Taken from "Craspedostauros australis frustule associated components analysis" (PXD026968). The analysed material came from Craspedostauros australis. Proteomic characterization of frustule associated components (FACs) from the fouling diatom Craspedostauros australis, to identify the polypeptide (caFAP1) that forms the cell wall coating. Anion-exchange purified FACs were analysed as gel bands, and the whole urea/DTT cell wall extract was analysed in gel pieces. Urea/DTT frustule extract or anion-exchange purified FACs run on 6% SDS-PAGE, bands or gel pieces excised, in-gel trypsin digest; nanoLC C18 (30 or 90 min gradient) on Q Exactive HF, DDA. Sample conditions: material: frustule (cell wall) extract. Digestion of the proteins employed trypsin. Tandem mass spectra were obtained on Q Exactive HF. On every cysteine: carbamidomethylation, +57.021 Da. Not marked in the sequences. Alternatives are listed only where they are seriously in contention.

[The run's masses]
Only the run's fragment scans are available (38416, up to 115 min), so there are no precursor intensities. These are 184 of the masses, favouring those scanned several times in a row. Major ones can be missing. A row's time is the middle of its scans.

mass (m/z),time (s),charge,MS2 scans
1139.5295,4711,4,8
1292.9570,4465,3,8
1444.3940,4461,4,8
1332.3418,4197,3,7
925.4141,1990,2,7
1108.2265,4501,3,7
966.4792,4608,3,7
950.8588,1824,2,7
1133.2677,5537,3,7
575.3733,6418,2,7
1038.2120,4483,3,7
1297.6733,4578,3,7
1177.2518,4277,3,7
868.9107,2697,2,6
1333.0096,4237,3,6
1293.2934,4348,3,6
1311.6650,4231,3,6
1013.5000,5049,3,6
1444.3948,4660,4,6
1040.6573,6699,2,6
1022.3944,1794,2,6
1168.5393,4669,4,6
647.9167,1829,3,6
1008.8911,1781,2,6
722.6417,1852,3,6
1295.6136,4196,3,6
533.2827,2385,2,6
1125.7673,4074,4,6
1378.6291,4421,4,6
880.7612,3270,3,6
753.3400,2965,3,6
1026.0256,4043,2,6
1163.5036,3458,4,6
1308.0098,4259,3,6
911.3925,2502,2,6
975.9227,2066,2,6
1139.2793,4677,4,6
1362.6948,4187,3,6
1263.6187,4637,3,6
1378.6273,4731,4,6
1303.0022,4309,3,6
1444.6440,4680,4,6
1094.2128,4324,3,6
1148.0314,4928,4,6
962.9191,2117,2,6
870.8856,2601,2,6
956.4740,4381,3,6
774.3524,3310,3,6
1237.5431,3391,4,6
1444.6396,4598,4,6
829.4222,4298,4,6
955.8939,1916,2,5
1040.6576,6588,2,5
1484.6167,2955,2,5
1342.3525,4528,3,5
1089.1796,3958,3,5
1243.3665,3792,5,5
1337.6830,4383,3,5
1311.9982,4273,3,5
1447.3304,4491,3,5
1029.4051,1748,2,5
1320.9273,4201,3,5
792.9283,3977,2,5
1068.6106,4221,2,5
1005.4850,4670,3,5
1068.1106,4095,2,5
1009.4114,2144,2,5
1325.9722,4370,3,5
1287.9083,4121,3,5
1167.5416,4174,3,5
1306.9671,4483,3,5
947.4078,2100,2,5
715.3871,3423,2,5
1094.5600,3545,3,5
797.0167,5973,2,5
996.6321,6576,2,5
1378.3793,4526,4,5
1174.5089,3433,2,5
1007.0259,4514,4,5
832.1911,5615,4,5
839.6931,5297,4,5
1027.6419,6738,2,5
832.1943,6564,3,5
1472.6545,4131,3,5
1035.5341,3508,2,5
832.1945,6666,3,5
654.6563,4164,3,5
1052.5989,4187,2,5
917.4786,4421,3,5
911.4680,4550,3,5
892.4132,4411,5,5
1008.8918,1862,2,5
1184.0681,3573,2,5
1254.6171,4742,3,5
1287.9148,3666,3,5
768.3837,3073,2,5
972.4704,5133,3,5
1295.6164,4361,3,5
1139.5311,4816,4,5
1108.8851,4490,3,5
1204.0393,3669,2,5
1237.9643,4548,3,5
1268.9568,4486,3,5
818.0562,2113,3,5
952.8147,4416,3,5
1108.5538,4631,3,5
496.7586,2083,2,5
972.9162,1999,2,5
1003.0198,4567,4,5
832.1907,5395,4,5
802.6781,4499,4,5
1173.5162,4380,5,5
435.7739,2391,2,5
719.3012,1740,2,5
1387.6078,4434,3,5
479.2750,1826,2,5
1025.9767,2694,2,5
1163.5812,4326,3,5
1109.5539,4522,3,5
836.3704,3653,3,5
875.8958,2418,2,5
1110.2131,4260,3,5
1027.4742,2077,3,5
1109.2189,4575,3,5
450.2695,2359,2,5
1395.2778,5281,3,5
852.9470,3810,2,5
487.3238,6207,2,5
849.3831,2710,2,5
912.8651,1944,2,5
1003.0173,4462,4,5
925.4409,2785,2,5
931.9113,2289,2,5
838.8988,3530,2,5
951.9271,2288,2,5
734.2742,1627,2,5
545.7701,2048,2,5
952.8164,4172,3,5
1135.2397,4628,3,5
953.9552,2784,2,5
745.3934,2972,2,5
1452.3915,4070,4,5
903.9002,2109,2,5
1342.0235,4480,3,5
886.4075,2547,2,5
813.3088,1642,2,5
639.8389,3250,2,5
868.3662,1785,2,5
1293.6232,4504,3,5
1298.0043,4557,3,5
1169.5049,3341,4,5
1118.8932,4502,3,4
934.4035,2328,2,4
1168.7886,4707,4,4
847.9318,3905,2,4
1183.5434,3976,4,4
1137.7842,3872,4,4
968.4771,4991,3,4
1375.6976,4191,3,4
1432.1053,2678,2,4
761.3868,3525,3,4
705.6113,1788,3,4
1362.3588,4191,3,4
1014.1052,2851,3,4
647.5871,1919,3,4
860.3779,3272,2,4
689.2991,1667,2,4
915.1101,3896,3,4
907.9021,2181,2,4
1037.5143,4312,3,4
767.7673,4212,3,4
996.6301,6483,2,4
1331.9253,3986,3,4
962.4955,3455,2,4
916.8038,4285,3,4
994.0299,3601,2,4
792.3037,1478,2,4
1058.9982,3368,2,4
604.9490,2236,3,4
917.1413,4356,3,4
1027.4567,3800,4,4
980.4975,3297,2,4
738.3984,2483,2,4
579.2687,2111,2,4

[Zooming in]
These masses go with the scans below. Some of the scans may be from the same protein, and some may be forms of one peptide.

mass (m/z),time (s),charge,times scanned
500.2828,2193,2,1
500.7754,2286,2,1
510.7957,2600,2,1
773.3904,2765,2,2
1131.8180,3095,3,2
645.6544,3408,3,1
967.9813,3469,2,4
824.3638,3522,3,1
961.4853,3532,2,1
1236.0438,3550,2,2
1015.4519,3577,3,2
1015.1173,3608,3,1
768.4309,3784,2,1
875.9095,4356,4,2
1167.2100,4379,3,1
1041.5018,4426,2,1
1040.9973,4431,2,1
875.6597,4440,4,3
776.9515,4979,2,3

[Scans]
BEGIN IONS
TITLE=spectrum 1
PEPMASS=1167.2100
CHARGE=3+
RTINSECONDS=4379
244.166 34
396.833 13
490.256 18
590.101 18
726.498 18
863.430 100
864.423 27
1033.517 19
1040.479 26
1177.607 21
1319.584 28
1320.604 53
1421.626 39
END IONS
Fragment matches: 490.256 y4; 863.430 y7 +PFE; 1033.517 y9 +GI; 1320.604 y12 +GDD
Best hit: LVDKDGGNTKYDEGLDDEITGDDGIPFEVSER isolated at M+1 60%
Protein: Uncharacterized protein (CAUS1442_LOCUS610, A0A7R9WMW6), if the peptide is right

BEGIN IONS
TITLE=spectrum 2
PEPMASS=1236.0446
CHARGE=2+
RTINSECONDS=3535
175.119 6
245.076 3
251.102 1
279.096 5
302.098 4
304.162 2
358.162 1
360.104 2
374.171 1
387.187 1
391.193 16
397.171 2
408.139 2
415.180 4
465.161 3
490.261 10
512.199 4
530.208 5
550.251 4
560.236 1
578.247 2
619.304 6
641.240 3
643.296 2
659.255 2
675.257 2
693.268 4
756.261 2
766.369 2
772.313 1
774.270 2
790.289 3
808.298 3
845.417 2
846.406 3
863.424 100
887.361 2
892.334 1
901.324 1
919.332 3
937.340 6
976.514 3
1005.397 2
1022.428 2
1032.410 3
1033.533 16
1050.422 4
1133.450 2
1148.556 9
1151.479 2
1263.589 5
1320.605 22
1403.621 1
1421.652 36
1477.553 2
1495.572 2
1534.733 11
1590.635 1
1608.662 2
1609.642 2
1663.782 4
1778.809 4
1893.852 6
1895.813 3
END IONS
Fragment matches: 175.119 y1 +R; 304.162 y2 +E; 391.193 y3 +S; 490.261 y4 +V; 619.304 y5 +E; 766.369 y6 +F; 863.424 y7 +P; 976.514 y8 +I; 1033.533 y9 +G; 1148.556 y10 +D; 1263.589 y11 +D; 1320.605 y12 +G; 1421.652 y13 +T; 1534.733 y14 +I; 1663.782 y15 +E; 1778.809 y16 +D; 1893.852 y17 +D; 279.096 b2 +YD; 408.139 b3 +E; 465.161 b4 +G; 578.247 b5 +L; 693.268 b6 +D; 808.298 b7 +D; 937.340 b8 +E; 1050.422 b9 +I; 1151.479 b10 +T; 1495.572 b14; 1608.662 b15 +I; 374.171 y3-17; 845.417 y7-18; 846.406 y7-17; 560.236 b5-18; 675.257 b6-18; 790.289 b7-18; 919.332 b8-18; 1032.410 b9-18; 1133.450 b10-18; 1477.553 b14-18; 1590.635 b15-18; 251.102 a2; 550.251 a5; 1022.428 a9; 245.076 internal-DE; 302.098 internal-DEG; 358.162 internal-DEI; 360.104 internal-DDE; 387.187 internal-ITGD; 415.180 internal-DEGL
Best hit: YDEGLDDEITGDDGIPFEVSER 99%
Protein: Uncharacterized protein (CAUS1442_LOCUS610, A0A7R9WMW6)

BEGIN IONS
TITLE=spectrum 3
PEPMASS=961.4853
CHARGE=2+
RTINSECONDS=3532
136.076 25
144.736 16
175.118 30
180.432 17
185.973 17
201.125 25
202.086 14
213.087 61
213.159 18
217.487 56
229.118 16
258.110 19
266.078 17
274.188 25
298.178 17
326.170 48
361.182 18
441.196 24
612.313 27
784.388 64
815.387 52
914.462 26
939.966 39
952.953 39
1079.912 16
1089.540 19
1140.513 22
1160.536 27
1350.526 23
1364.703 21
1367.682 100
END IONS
Fragment matches: 175.118 y1 +R; 274.188 y2 +V; 815.387 y7; 914.462 y8 +V; 1367.682 y12; 229.118 b2 +DI; 326.170 b3 +P; 441.196 b4 +D; 1089.540 b10-17; 201.125 a2; 298.178 a3; 213.087 internal-PD
Best hit: DIPDIPNLEVPEAEDVR isolated at M+1 99%
Protein: Uncharacterized protein (CAUS1442_LOCUS12194, A0A7R9ZQB5)

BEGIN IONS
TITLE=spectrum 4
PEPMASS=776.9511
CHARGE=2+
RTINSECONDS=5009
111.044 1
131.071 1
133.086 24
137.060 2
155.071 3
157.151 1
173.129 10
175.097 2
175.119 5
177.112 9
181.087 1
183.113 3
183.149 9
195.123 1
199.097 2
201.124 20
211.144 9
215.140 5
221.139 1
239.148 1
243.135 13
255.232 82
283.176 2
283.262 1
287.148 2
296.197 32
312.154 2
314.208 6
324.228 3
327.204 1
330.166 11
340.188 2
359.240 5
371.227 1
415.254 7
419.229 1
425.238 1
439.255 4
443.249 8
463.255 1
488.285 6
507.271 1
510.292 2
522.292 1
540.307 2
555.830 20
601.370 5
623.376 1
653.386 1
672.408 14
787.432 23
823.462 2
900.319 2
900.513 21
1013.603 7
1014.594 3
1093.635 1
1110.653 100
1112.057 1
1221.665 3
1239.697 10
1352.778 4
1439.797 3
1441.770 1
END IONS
Fragment matches: 175.119 y1 +R; 359.240 y3 +AL; 488.285 y4 +E; 601.370 y5 +I; 672.408 y6 +A; 787.432 y7 +D; 900.513 y8 +L; 1013.603 y9 +L; 1110.653 y10 +P; 555.830 y10^2; 1239.697 y11 +E; 1352.778 y12 +L; 1439.797 y13 +S; 201.124 b2 +IS; 314.208 b3 +L; 443.249 b4 +E; 540.307 b5 +P; 653.386 b6 +L; 1093.635 y10-17; 183.113 b2-18; 296.197 b3-18; 425.238 b4-18; 522.292 b5-18; 173.129 a2; 415.254 a4; 183.149 internal-PL-28; 211.144 internal-PL; 215.140 internal-LE-28; 243.135 internal-LE; 312.154 internal-SLE-18; 324.228 internal-PLL; 330.166 internal-SLE; 340.188 internal-LEP; 439.255 internal-PLLD; 510.292 internal-PLLDA; 623.376 internal-PLLDAI
Best hit: ISLEPLLDAIEALR 99%
Protein: Uncharacterized protein (CAUS1442_LOCUS610, A0A7R9WMW6)

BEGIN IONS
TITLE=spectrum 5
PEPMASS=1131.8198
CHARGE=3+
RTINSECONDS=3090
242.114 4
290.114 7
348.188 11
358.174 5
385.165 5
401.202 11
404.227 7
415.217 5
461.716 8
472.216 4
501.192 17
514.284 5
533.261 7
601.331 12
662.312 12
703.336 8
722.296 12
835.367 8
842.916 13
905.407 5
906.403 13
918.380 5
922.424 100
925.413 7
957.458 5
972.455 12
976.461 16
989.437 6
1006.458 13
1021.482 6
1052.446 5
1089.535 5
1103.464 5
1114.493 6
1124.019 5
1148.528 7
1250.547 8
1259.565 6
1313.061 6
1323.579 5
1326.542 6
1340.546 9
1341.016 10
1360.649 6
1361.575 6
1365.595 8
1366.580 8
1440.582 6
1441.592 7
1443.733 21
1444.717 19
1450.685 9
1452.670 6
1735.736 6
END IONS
Fragment matches: 404.227 y3 +TQR; 533.261 y4 +E; 662.312 y5 +E; 922.424 y7 +PY; 461.716 y7^2; 1021.482 y8 +V; 1250.547 y10 +DN; 1365.595 y11 +D; 348.188 b3 +VFT; 905.407 b7; 1006.458 b8 +T; 989.437 b8-17; 906.403 b7+i
Best hit: VFTQYHETPAGETECFEDDNVPYEETQR isolated at M+2 90%
Protein: DUF7633 domain-containing protein (CAUS1442_LOCUS614, A0A7R9WLL6)

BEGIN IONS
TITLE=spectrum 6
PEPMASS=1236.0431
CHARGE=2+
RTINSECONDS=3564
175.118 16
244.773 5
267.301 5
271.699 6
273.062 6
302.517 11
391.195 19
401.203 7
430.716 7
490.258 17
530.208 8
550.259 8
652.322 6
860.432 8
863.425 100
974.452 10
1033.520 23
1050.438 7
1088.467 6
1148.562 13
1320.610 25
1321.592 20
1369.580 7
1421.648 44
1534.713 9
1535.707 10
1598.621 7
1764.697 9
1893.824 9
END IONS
The same precursor as scan 2 and at about the same time. The peaks in common include that scan's y4, y7, y9, y10, y12, y13, y14 and y17.
Fragment matches: 175.118 y1 +R; 391.195 y3 +SE; 490.258 y4 +V; 863.425 y7 +PFE; 1033.520 y9 +GI; 1148.562 y10 +D; 1320.610 y12 +GD; 1421.648 y13 +T; 1534.713 y14 +I; 1893.824 y17 +DDE; 1050.438 b9; 1088.467 y20-17^2; 401.203 internal-EITG; 1535.707 y14+i
Best hit: YDEGLDDEITGDDGIPFEVSER 90%
Protein: Uncharacterized protein (CAUS1442_LOCUS610, A0A7R9WMW6)

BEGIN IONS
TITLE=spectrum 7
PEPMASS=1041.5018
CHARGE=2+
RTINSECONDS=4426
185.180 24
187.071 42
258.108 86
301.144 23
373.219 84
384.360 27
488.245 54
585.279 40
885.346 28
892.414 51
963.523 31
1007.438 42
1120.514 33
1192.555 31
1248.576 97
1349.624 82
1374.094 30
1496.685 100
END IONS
Fragment matches: 373.219 y3 +PTR; 488.245 y4 +D; 892.414 y8; 1007.438 y9 +D; 1120.514 y10 +L; 1248.576 y12 +GA; 1349.624 y13 +T; 1496.685 y14 +F; 187.071 b2 +DA; 258.108 b3 +A; 585.279 b6 +VDL
Best hit: DAAVDLFTGALDAAFDDPTR isolated at M+1 99%
Protein: Uncharacterized protein (CAUS1442_LOCUS1476, A0A7R9WPC2)

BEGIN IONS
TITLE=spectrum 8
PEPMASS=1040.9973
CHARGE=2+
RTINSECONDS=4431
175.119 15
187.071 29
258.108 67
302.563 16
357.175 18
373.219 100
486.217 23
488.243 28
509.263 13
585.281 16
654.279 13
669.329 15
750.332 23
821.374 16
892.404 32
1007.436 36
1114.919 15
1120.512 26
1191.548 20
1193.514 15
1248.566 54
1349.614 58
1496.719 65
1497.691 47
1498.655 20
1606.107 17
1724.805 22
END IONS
Fragment matches: 175.119 y1 +R; 373.219 y3 +PT; 488.243 y4 +D; 750.332 y6 +FD; 821.374 y7 +A; 892.404 y8 +A; 1007.436 y9 +D; 1120.512 y10 +L; 1191.548 y11 +A; 1248.566 y12 +G; 1349.614 y13 +T; 1496.719 y14 +F; 1724.805 y16 +DL; 187.071 b2 +DA; 258.108 b3 +A; 357.175 b4 +V; 585.281 b6 +DL
Best hit: DAAVDLFTGALDAAFDDPTR 99%
Protein: Uncharacterized protein (CAUS1442_LOCUS1476, A0A7R9WPC2)

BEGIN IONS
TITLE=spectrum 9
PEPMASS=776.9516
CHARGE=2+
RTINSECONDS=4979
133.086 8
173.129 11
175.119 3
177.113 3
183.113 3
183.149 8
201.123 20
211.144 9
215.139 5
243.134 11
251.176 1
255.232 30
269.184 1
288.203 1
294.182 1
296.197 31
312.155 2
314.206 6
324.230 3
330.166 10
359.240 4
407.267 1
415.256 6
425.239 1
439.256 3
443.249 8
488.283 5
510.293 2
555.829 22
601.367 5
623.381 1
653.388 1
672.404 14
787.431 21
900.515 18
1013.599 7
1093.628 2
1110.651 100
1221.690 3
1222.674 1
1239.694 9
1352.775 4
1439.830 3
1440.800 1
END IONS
Same precursor as scan 4. The peaks in common include that scan's y6, y7, y8, y9, y10, y10^2, y11 and y12.
Fragment matches: 175.119 y1 +R; 288.203 y2 +L; 359.240 y3 +A; 488.283 y4 +E; 601.367 y5 +I; 672.404 y6 +A; 787.431 y7 +D; 900.515 y8 +L; 1013.599 y9 +L; 1110.651 y10 +P; 555.829 y10^2; 1239.694 y11 +E; 1352.775 y12 +L; 201.123 b2 +IS; 314.206 b3 +L; 443.249 b4 +E; 653.388 b6 +PL; 1093.628 y10-17; 1221.690 y11-18; 1222.674 y11-17; 183.113 b2-18; 296.197 b3-18; 425.239 b4-18; 173.129 a2; 415.256 a4; 183.149 internal-PL-28; 211.144 internal-PL; 215.139 internal-LE-28; 243.134 internal-LE; 312.155 internal-SLE-18; 324.230 internal-PLL; 330.166 internal-SLE; 439.256 internal-PLLD; 510.293 internal-PLLDA; 623.381 internal-PLLDAI
Best hit: ISLEPLLDAIEALR 99%
Protein: Uncharacterized protein (CAUS1442_LOCUS610, A0A7R9WMW6)

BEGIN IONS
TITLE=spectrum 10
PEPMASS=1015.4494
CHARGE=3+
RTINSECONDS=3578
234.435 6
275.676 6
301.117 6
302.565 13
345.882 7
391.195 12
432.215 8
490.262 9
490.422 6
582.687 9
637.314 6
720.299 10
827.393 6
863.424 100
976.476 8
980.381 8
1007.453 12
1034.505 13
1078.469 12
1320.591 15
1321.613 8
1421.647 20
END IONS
Fragment matches: 391.195 y3 +SER; 490.262 y4 +V; 863.424 y7 +PFE; 432.215 y7^2; 1320.591 y12; 1421.647 y13 +T; 980.381 b9
Best hit: DGGNTKYDEGLDDEITGDDGIPFEVSER isolated at M+1 60%
Protein: Uncharacterized protein (CAUS1442_LOCUS610, A0A7R9WMW6), if the peptide is right

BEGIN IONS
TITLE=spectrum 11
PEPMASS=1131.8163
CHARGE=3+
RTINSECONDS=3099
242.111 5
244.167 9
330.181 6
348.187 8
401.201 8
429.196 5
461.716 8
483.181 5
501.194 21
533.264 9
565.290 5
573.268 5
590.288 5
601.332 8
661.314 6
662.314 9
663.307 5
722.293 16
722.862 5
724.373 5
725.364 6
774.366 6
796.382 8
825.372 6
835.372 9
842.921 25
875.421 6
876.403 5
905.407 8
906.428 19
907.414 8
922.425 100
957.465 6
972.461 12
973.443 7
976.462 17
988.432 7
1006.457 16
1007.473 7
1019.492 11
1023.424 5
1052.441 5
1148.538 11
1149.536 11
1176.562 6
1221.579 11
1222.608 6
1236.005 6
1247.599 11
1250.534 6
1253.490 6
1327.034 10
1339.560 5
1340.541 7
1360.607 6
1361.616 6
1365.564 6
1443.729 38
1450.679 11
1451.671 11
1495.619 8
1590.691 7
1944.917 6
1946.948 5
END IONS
Fragment matches: 533.264 y4; 662.314 y5 +E; 825.372 y6 +Y; 922.425 y7 +P; 461.716 y7^2; 1250.534 y10 +DNV; 348.187 b3 +VFT; 905.407 b7; 1006.457 b8 +T; 1360.607 b12; 1590.691 b14 +TE; 1365.564 b23^2; 330.181 b3-18; 988.432 b8-18; 1361.616 b12+i
Best hit: VFTQYHETPAGETECFEDDNVPYEETQR isolated at M+2 45% / VFTQYHETPAGETECFEDDN[Deamidated]VPYEETQR isolated at M+1 45%
Either deamidation, or the instrument picked a heavier isotope.
Protein: DUF7633 domain-containing protein (CAUS1442_LOCUS614, A0A7R9WLL6)

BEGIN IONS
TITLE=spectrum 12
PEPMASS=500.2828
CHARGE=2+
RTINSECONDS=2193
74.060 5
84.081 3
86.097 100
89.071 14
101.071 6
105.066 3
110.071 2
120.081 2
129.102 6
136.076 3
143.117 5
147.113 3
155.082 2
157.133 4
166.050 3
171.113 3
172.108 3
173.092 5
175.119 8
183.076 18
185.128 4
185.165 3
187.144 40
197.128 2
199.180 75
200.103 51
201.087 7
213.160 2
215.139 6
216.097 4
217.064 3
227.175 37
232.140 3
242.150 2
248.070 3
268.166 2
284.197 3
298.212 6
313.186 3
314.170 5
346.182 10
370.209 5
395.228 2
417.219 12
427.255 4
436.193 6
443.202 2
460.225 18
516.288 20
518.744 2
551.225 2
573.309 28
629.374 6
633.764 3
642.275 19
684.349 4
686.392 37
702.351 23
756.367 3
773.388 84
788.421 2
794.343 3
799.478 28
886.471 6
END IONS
Fragment matches: 175.119 y1 +R; 232.140 y2 +G; 346.182 y3 +N; 460.225 y4 +N; 573.309 y5 +I; 702.351 y6 +E; 773.388 y7 +A; 886.471 y8 +I; 227.175 b2 +LI; 298.212 b3 +A; 427.255 b4 +E; 443.202 y4-17; 756.367 y7-17; 199.180 a2; 157.133 internal-IA-28; 173.092 internal-AE-28; 183.076 internal-AE-18; 185.128 internal-IA; 201.087 internal-AE; 314.170 internal-IAE; 86.097 imm(L/I)
Best hit: LIAEINNGR 98%
Protein: Chlorophyll a-b binding protein, chloroplastic (CAUS1442_LOCUS7922, A0A7R9WVF6)

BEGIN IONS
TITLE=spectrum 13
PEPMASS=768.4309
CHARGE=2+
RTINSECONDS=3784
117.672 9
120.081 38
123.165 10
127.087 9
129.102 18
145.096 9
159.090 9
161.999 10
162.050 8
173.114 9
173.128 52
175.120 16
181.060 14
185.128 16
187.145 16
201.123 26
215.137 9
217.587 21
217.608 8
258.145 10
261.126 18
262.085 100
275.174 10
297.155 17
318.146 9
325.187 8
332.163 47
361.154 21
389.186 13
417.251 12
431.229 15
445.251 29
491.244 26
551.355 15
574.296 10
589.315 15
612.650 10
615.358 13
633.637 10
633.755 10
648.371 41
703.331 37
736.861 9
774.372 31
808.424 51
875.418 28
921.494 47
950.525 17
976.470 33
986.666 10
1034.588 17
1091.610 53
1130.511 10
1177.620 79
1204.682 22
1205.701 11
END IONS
Fragment matches: 275.174 y2 +QK; 491.244 y4 +SE; 808.424 y7 +GFL; 921.494 y8 +I; 1034.588 y9 +I; 1091.610 y10 +G; 1204.682 y11 +I; 185.128 b2 +LA; 332.163 b3 +M[Oxidation]; 445.251 b4 +I; 615.358 b6 +GI; 129.102 y1-18; 258.145 y2-17; 551.355 b6-64; 417.251 a4; 318.146 internal-M[Oxidation]IG; 389.186 internal-AM[Oxidation]IG; 431.229 internal-M[Oxidation]IGI; 120.081 imm(F)
Best hit: LAM[Oxidation]IGIIGFLSEQK 99%
Protein: Chlorophyll a-b binding protein, chloroplastic (CAUS1442_LOCUS7922, A0A7R9WVF6)

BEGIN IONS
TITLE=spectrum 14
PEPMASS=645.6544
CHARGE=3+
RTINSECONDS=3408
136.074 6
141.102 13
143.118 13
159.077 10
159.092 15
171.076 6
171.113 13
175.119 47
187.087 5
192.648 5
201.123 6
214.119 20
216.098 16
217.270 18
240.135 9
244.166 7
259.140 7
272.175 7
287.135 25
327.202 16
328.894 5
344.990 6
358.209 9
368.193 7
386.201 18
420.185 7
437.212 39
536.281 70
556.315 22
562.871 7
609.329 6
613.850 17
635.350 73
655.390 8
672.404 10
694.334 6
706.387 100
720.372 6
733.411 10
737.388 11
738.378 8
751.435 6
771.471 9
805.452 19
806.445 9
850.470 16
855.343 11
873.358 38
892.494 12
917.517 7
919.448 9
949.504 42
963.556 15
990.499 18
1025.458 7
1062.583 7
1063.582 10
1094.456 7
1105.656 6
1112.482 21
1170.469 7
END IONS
Fragment matches: 175.119 y1 +R; 437.212 y3 +FD; 536.281 y4 +V; 635.350 y5 +V; 706.387 y6 +A; 805.452 y7 +V; 892.494 y8 +S; 949.504 y9 +G; 1062.583 y10 +L; 159.077 b2 +TG; 216.098 b3 +G; 287.135 b4 +A; 386.201 b5 +V; 873.358 b10; 420.185 y3-17; 368.193 b5-18; 855.343 b10-18; 1025.458 b12-18; 1112.482 b13-18; 259.140 a4; 358.209 a5; 143.118 internal-AV-28; 171.113 internal-AV
Best hit: TGGAVGEDGELGSVAVVFDR 99%
Protein: Uncharacterized protein (CAUS1442_LOCUS610, A0A7R9WMW6)

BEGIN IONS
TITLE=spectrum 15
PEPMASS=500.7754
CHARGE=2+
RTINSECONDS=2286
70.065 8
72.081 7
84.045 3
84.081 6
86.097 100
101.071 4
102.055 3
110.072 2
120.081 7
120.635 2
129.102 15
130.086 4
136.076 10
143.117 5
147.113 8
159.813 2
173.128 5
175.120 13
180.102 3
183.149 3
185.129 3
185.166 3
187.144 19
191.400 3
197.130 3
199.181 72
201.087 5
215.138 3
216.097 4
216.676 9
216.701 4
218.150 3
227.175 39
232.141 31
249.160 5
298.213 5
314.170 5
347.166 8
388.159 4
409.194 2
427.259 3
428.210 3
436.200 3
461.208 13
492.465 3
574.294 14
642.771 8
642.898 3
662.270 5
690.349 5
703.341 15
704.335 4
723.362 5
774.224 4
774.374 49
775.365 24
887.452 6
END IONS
Fragment matches: 175.120 y1 +R; 232.141 y2 +G; 347.166 y3 +N[Deamidated]; 461.208 y4 +N; 574.294 y5 +I; 703.341 y6 +E; 774.374 y7 +A; 887.452 y8 +L; 227.175 b2 +LL; 298.213 b3 +A; 427.259 b4 +E; 199.181 a2; 185.129 internal-LA; 201.087 internal-AE; 314.170 internal-LAE; 84.045 imm(E-18); 86.097 imm(L/I); 102.055 imm(E)
Best hit: LLAEINN[Deamidated]GR 50% / LIAEINN[Deamidated]GR 50%
Leucine and isoleucine cannot be told apart here.
Protein: Chlorophyll a-b binding protein, chloroplastic (CAUS1442_LOCUS7922, A0A7R9WVF6)

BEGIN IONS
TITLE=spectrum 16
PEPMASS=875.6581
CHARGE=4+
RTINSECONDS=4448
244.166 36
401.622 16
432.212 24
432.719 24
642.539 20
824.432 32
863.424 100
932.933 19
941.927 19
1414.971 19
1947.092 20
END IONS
Fragment matches: 863.424 y7; 432.212 y7^2
Best hit: LVDKDGGNTKYDEGLDDEITGDDGIPFEVSER isolated at M+1 55%
Protein: Uncharacterized protein (CAUS1442_LOCUS610, A0A7R9WMW6), if the peptide is right

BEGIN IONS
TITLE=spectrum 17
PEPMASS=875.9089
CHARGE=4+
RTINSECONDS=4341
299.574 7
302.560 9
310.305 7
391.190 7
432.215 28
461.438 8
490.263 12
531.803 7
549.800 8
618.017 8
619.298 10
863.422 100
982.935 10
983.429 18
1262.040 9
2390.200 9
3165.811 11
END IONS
Fragment matches: 391.190 y3 +SER; 490.263 y4 +V; 619.298 y5 +E; 863.422 y7 +PF; 432.215 y7^2; 982.935 b18^2; 1262.040 b24^2; 983.429 b18^2+i
Best hit: LVDKDGGNTKYDEGLDDEITGDDGIPFEVSER isolated at M+2 55%
Protein: Uncharacterized protein (CAUS1442_LOCUS610, A0A7R9WMW6), if the peptide is right

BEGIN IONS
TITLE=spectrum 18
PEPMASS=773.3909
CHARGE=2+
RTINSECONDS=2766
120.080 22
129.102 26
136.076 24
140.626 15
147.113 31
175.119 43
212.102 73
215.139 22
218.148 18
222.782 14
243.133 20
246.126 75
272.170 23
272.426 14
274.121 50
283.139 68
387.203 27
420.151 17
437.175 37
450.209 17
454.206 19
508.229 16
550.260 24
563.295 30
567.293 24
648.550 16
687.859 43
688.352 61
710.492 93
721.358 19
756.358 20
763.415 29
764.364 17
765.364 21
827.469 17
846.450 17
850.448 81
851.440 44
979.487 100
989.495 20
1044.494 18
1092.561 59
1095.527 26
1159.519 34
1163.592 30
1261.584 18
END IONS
Fragment matches: nothing assigned
Best hit: no confident match

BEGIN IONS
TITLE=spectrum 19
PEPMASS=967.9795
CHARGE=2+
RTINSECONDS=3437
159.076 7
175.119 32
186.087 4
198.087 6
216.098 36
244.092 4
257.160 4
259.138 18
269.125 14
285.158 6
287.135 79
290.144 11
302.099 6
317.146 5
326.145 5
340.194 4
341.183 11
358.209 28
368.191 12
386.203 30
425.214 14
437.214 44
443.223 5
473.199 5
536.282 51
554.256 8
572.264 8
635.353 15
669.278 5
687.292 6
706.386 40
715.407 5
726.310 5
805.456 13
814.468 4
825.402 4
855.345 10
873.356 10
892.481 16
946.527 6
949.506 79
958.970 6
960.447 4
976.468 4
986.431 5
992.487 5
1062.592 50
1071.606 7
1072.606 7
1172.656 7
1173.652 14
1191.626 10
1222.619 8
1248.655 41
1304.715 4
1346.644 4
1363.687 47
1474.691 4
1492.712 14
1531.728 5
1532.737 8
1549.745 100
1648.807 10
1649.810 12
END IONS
The same neutral mass as scan 14, at another charge and at about the same time. Recurring here: that scan's y3, y4, y5, y6, y7, y8, y9 and y10.
Fragment matches: 175.119 y1 +R; 290.144 y2 +D; 437.214 y3 +F; 536.282 y4 +V; 635.353 y5 +V; 706.386 y6 +A; 805.456 y7 +V; 892.481 y8 +S; 949.506 y9 +G; 1062.592 y10 +L; 1191.626 y11 +E; 1248.655 y12 +G; 1363.687 y13 +D; 1492.712 y14 +E; 1549.745 y15 +G; 1648.807 y16 +V; 159.076 b2 +TG; 216.098 b3 +G; 287.135 b4 +A; 386.203 b5 +V; 443.223 b6 +G; 572.264 b7 +E; 687.292 b8 +D; 873.356 b10 +GE; 986.431 b11 +L; 1346.644 y13-17; 1531.728 y15-18; 198.087 b3-18; 269.125 b4-18; 368.191 b5-18; 425.214 b6-18; 554.256 b7-18; 669.278 b8-18; 726.310 b9-18; 855.345 b10-18; 259.138 a4; 358.209 a5; 958.970 precursor-18^2; 186.087 internal-GGA; 285.158 internal-GGAV; 302.099 internal-GED; 1532.737 y15-18+i; 1649.810 y16+i
Best hit: TGGAVGEDGELGSVAVVFDR 99%
Protein: Uncharacterized protein (CAUS1442_LOCUS610, A0A7R9WMW6)

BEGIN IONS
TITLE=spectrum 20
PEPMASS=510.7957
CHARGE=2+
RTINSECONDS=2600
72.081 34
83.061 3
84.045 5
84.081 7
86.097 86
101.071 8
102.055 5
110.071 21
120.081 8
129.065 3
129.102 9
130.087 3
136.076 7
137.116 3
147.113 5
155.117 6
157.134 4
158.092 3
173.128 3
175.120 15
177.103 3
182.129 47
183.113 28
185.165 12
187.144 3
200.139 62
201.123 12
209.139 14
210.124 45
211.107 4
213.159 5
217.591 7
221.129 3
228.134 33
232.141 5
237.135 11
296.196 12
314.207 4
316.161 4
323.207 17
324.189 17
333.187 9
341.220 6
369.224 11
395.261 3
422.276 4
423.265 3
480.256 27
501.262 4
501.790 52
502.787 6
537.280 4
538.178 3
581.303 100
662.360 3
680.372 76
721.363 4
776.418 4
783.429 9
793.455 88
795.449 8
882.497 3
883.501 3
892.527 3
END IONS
Fragment matches: 175.120 y1 +R; 232.141 y2 +G; 333.187 y3 +T; 480.256 y4 +F; 581.303 y5 +T; 680.372 y6 +V; 793.455 y7 +I; 892.527 y8 +V; 228.134 b2 +QV; 341.220 b3 +I; 158.092 y1-17; 316.161 y3-17; 662.360 y6-18; 210.124 b2-18; 211.107 b2-17; 323.207 b3-18; 324.189 b3-17; 422.276 b4-18; 101.071 a1; 200.139 a2; 501.790 precursor-18^2; 173.128 internal-VT-28; 183.113 internal-VT-18; 185.165 internal-VI-28; 201.123 internal-VT; 213.159 internal-VI; 296.196 internal-IVT-18; 314.207 internal-IVT; 72.081 imm(V); 84.045 imm(Q-17); 86.097 imm(L/I); 120.081 imm(F)
Best hit: QVIVTFTGR 99%
Protein: DUF7633 domain-containing protein (CAUS1442_LOCUS614, A0A7R9WLL6)

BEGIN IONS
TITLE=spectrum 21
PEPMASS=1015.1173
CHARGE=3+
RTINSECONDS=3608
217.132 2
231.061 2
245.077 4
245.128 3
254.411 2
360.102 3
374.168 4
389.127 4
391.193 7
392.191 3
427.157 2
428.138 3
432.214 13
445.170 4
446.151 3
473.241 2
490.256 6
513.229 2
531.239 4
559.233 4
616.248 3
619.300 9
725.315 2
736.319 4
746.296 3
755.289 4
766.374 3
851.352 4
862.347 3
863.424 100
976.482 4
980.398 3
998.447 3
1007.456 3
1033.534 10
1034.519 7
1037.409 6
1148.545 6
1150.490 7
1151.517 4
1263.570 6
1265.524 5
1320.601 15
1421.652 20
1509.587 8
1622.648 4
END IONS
Compared with scan 2, this peptide measures about 572.26 Da heavier. The peaks in common include scan 2's y5, y6, y7, y9, y10, y11, y12 and y13. Moved by the same mass: that scan's b2 to 851.352 (b8 here), b3 to 980.398 (b9 here), b4 to 1037.409 (b10 here), b5 to 1150.490 (b11 here), b6 to 1265.524 (b12 here).
Fragment matches: 391.193 y3 +SER; 490.256 y4 +V; 619.300 y5 +E; 766.374 y6 +F; 863.424 y7 +P; 432.214 y7^2; 1033.534 y9 +GI; 1148.545 y10 +D; 1263.570 y11 +D; 1320.601 y12 +G; 1421.652 y13 +T; 445.170 b5; 736.319 b7 +KY; 851.352 b8 +D; 980.398 b9 +E; 1037.409 b10 +G; 1150.490 b11 +L; 1265.524 b12 +D; 1509.587 b14 +DE; 755.289 b14^2; 374.168 y3-17; 473.241 y4-17; 427.157 b5-18; 428.138 b5-17; 746.296 b14-18^2; 217.132 internal-PF-28; 231.061 internal-DD; 245.077 internal-DE; 245.128 internal-PF; 360.102 internal-DDE; 389.127 internal-TGDD
Best hit: DGGNTKYDEGLDDEITGDDGIPFEVSER 99%
Protein: Uncharacterized protein (CAUS1442_LOCUS610, A0A7R9WMW6)

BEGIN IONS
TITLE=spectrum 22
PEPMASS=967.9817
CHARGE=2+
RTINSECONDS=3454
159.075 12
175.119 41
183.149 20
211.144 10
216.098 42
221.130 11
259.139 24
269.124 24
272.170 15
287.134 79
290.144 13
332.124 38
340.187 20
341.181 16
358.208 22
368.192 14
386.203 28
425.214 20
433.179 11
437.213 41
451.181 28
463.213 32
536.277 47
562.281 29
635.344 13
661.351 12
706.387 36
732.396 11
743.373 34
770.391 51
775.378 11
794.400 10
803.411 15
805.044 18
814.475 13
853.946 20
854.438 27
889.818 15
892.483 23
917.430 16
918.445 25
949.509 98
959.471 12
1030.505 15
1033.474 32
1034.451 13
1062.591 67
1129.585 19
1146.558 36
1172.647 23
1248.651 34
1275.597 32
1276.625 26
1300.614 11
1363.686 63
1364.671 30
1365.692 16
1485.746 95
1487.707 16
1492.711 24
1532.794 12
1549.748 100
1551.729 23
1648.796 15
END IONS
Same precursor as scan 19 and at about the same time. Recurring here: that scan's y8, y9, y10, y12, y13, y14, y15 and y16.
Fragment matches: 175.119 y1 +R; 290.144 y2 +D; 437.213 y3 +F; 536.277 y4 +V; 635.344 y5 +V; 706.387 y6 +A; 892.483 y8 +SV; 949.509 y9 +G; 1062.591 y10 +L; 1248.651 y12 +GE; 1363.686 y13 +D; 1492.711 y14 +E; 1549.748 y15 +G; 775.378 y15^2; 1648.796 y16 +V; 159.075 b2 +TG; 216.098 b3 +G; 287.134 b4 +A; 386.203 b5 +V; 1300.614 b15; 269.124 b4-18; 368.192 b5-18; 425.214 b6-18; 259.139 a4; 358.208 a5; 959.471 precursor-17^2
Best hit: TGGAVGEDGELGSVAVVFDR 99%
Protein: Uncharacterized protein (CAUS1442_LOCUS610, A0A7R9WMW6)

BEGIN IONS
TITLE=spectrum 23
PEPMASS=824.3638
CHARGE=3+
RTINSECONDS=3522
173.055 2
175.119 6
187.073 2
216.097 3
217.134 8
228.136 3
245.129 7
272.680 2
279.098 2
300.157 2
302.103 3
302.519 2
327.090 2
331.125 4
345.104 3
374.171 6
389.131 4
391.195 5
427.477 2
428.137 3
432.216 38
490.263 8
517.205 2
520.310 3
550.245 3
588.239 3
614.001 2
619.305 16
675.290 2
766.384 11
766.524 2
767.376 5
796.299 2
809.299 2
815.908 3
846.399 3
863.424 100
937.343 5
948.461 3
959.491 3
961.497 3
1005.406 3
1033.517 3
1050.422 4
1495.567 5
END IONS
Same neutral mass as scan 6, at another charge. The peaks in common include that scan's b9, y1, y3, y4, y7 and y9.
Fragment matches: 175.119 y1 +R; 391.195 y3 +SE; 490.263 y4 +V; 619.305 y5 +E; 766.384 y6 +F; 863.424 y7 +P; 432.216 y7^2; 1033.517 y9 +GI; 279.098 b2 +YD; 937.343 b8; 1050.422 b9 +I; 1495.567 b14; 374.171 y3-17; 846.399 y7-17; 959.491 y8-17; 173.055 internal-GD; 187.073 internal-EG; 217.134 internal-PF-28; 245.129 internal-PF; 300.157 internal-EGL; 345.104 internal-GDDG; 389.131 internal-TGDD
Best hit: YDEGLDDEITGDDGIPFEVSER 99%
Protein: Uncharacterized protein (CAUS1442_LOCUS610, A0A7R9WMW6)

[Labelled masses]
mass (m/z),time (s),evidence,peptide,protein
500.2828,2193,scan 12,LIAEINNGR,"Chlorophyll a-b binding protein, chloroplastic (A0A7R9WVF6)"
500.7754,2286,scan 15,LLAEINN[Deamidated]GR (I or L uncertain),"Chlorophyll a-b binding protein, chloroplastic (A0A7R9WVF6)"
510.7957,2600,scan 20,QVIVTFTGR,DUF7633 domain-containing protein (A0A7R9WLL6)
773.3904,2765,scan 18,unknown,-
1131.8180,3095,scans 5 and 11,VFTQYHETPAGETECFEDDNVPYEETQR isolated at M+2,DUF7633 domain-containing protein (A0A7R9WLL6)
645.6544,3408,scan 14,TGGAVGEDGELGSVAVVFDR,Uncharacterized protein (A0A7R9WMW6)
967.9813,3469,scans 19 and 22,TGGAVGEDGELGSVAVVFDR,Uncharacterized protein (A0A7R9WMW6)
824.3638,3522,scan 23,YDEGLDDEITGDDGIPFEVSER,Uncharacterized protein (A0A7R9WMW6)
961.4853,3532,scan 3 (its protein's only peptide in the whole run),DIPDIPNLEVPEAEDVR isolated at M+1,Uncharacterized protein (A0A7R9ZQB5) (rests on one peptide)
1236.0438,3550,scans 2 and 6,YDEGLDDEITGDDGIPFEVSER,Uncharacterized protein (A0A7R9WMW6)
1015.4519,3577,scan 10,DGGNTKYDEGLDDEITGDDGIPFEVSER isolated at M+1 (uncertain),"Uncharacterized protein (A0A7R9WMW6), if the peptide is right"
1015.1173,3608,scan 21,DGGNTKYDEGLDDEITGDDGIPFEVSER,Uncharacterized protein (A0A7R9WMW6)
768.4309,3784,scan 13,LAM[Oxidation]IGIIGFLSEQK,"Chlorophyll a-b binding protein, chloroplastic (A0A7R9WVF6)"
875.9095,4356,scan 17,LVDKDGGNTKYDEGLDDEITGDDGIPFEVSER isolated at M+2 (uncertain),"Uncharacterized protein (A0A7R9WMW6), if the peptide is right"
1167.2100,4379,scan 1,LVDKDGGNTKYDEGLDDEITGDDGIPFEVSER isolated at M+1 (uncertain),"Uncharacterized protein (A0A7R9WMW6), if the peptide is right"
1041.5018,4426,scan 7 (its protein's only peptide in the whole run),DAAVDLFTGALDAAFDDPTR isolated at M+1,Uncharacterized protein (A0A7R9WPC2) (rests on one peptide)
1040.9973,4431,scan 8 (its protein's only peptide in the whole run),DAAVDLFTGALDAAFDDPTR,Uncharacterized protein (A0A7R9WPC2) (rests on one peptide)
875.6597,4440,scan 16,LVDKDGGNTKYDEGLDDEITGDDGIPFEVSER isolated at M+1 (uncertain),"Uncharacterized protein (A0A7R9WMW6), if the peptide is right"
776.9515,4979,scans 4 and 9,ISLEPLLDAIEALR,Uncharacterized protein (A0A7R9WMW6)

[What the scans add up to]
- Scans 2, 4, 6, 9, 14, 19, 21, 22 and 23: 4 peptides of Uncharacterized protein (CAUS1442_LOCUS610, A0A7R9WMW6). These scans cover residues 39-66 and 73-106 of its 252 residues. Scans 1, 10, 16 and 17 may belong here too.
- Scans 5, 11 and 20: 2 peptides of DUF7633 domain-containing protein (CAUS1442_LOCUS614, A0A7R9WLL6). These scans cover residues 191-199 and 289-316 of its 478 residues.
- Scans 12, 13 and 15: 3 peptides of Chlorophyll a-b binding protein, chloroplastic (CAUS1442_LOCUS7922, A0A7R9WVF6). These scans cover residues 114-136 of its 160 residues.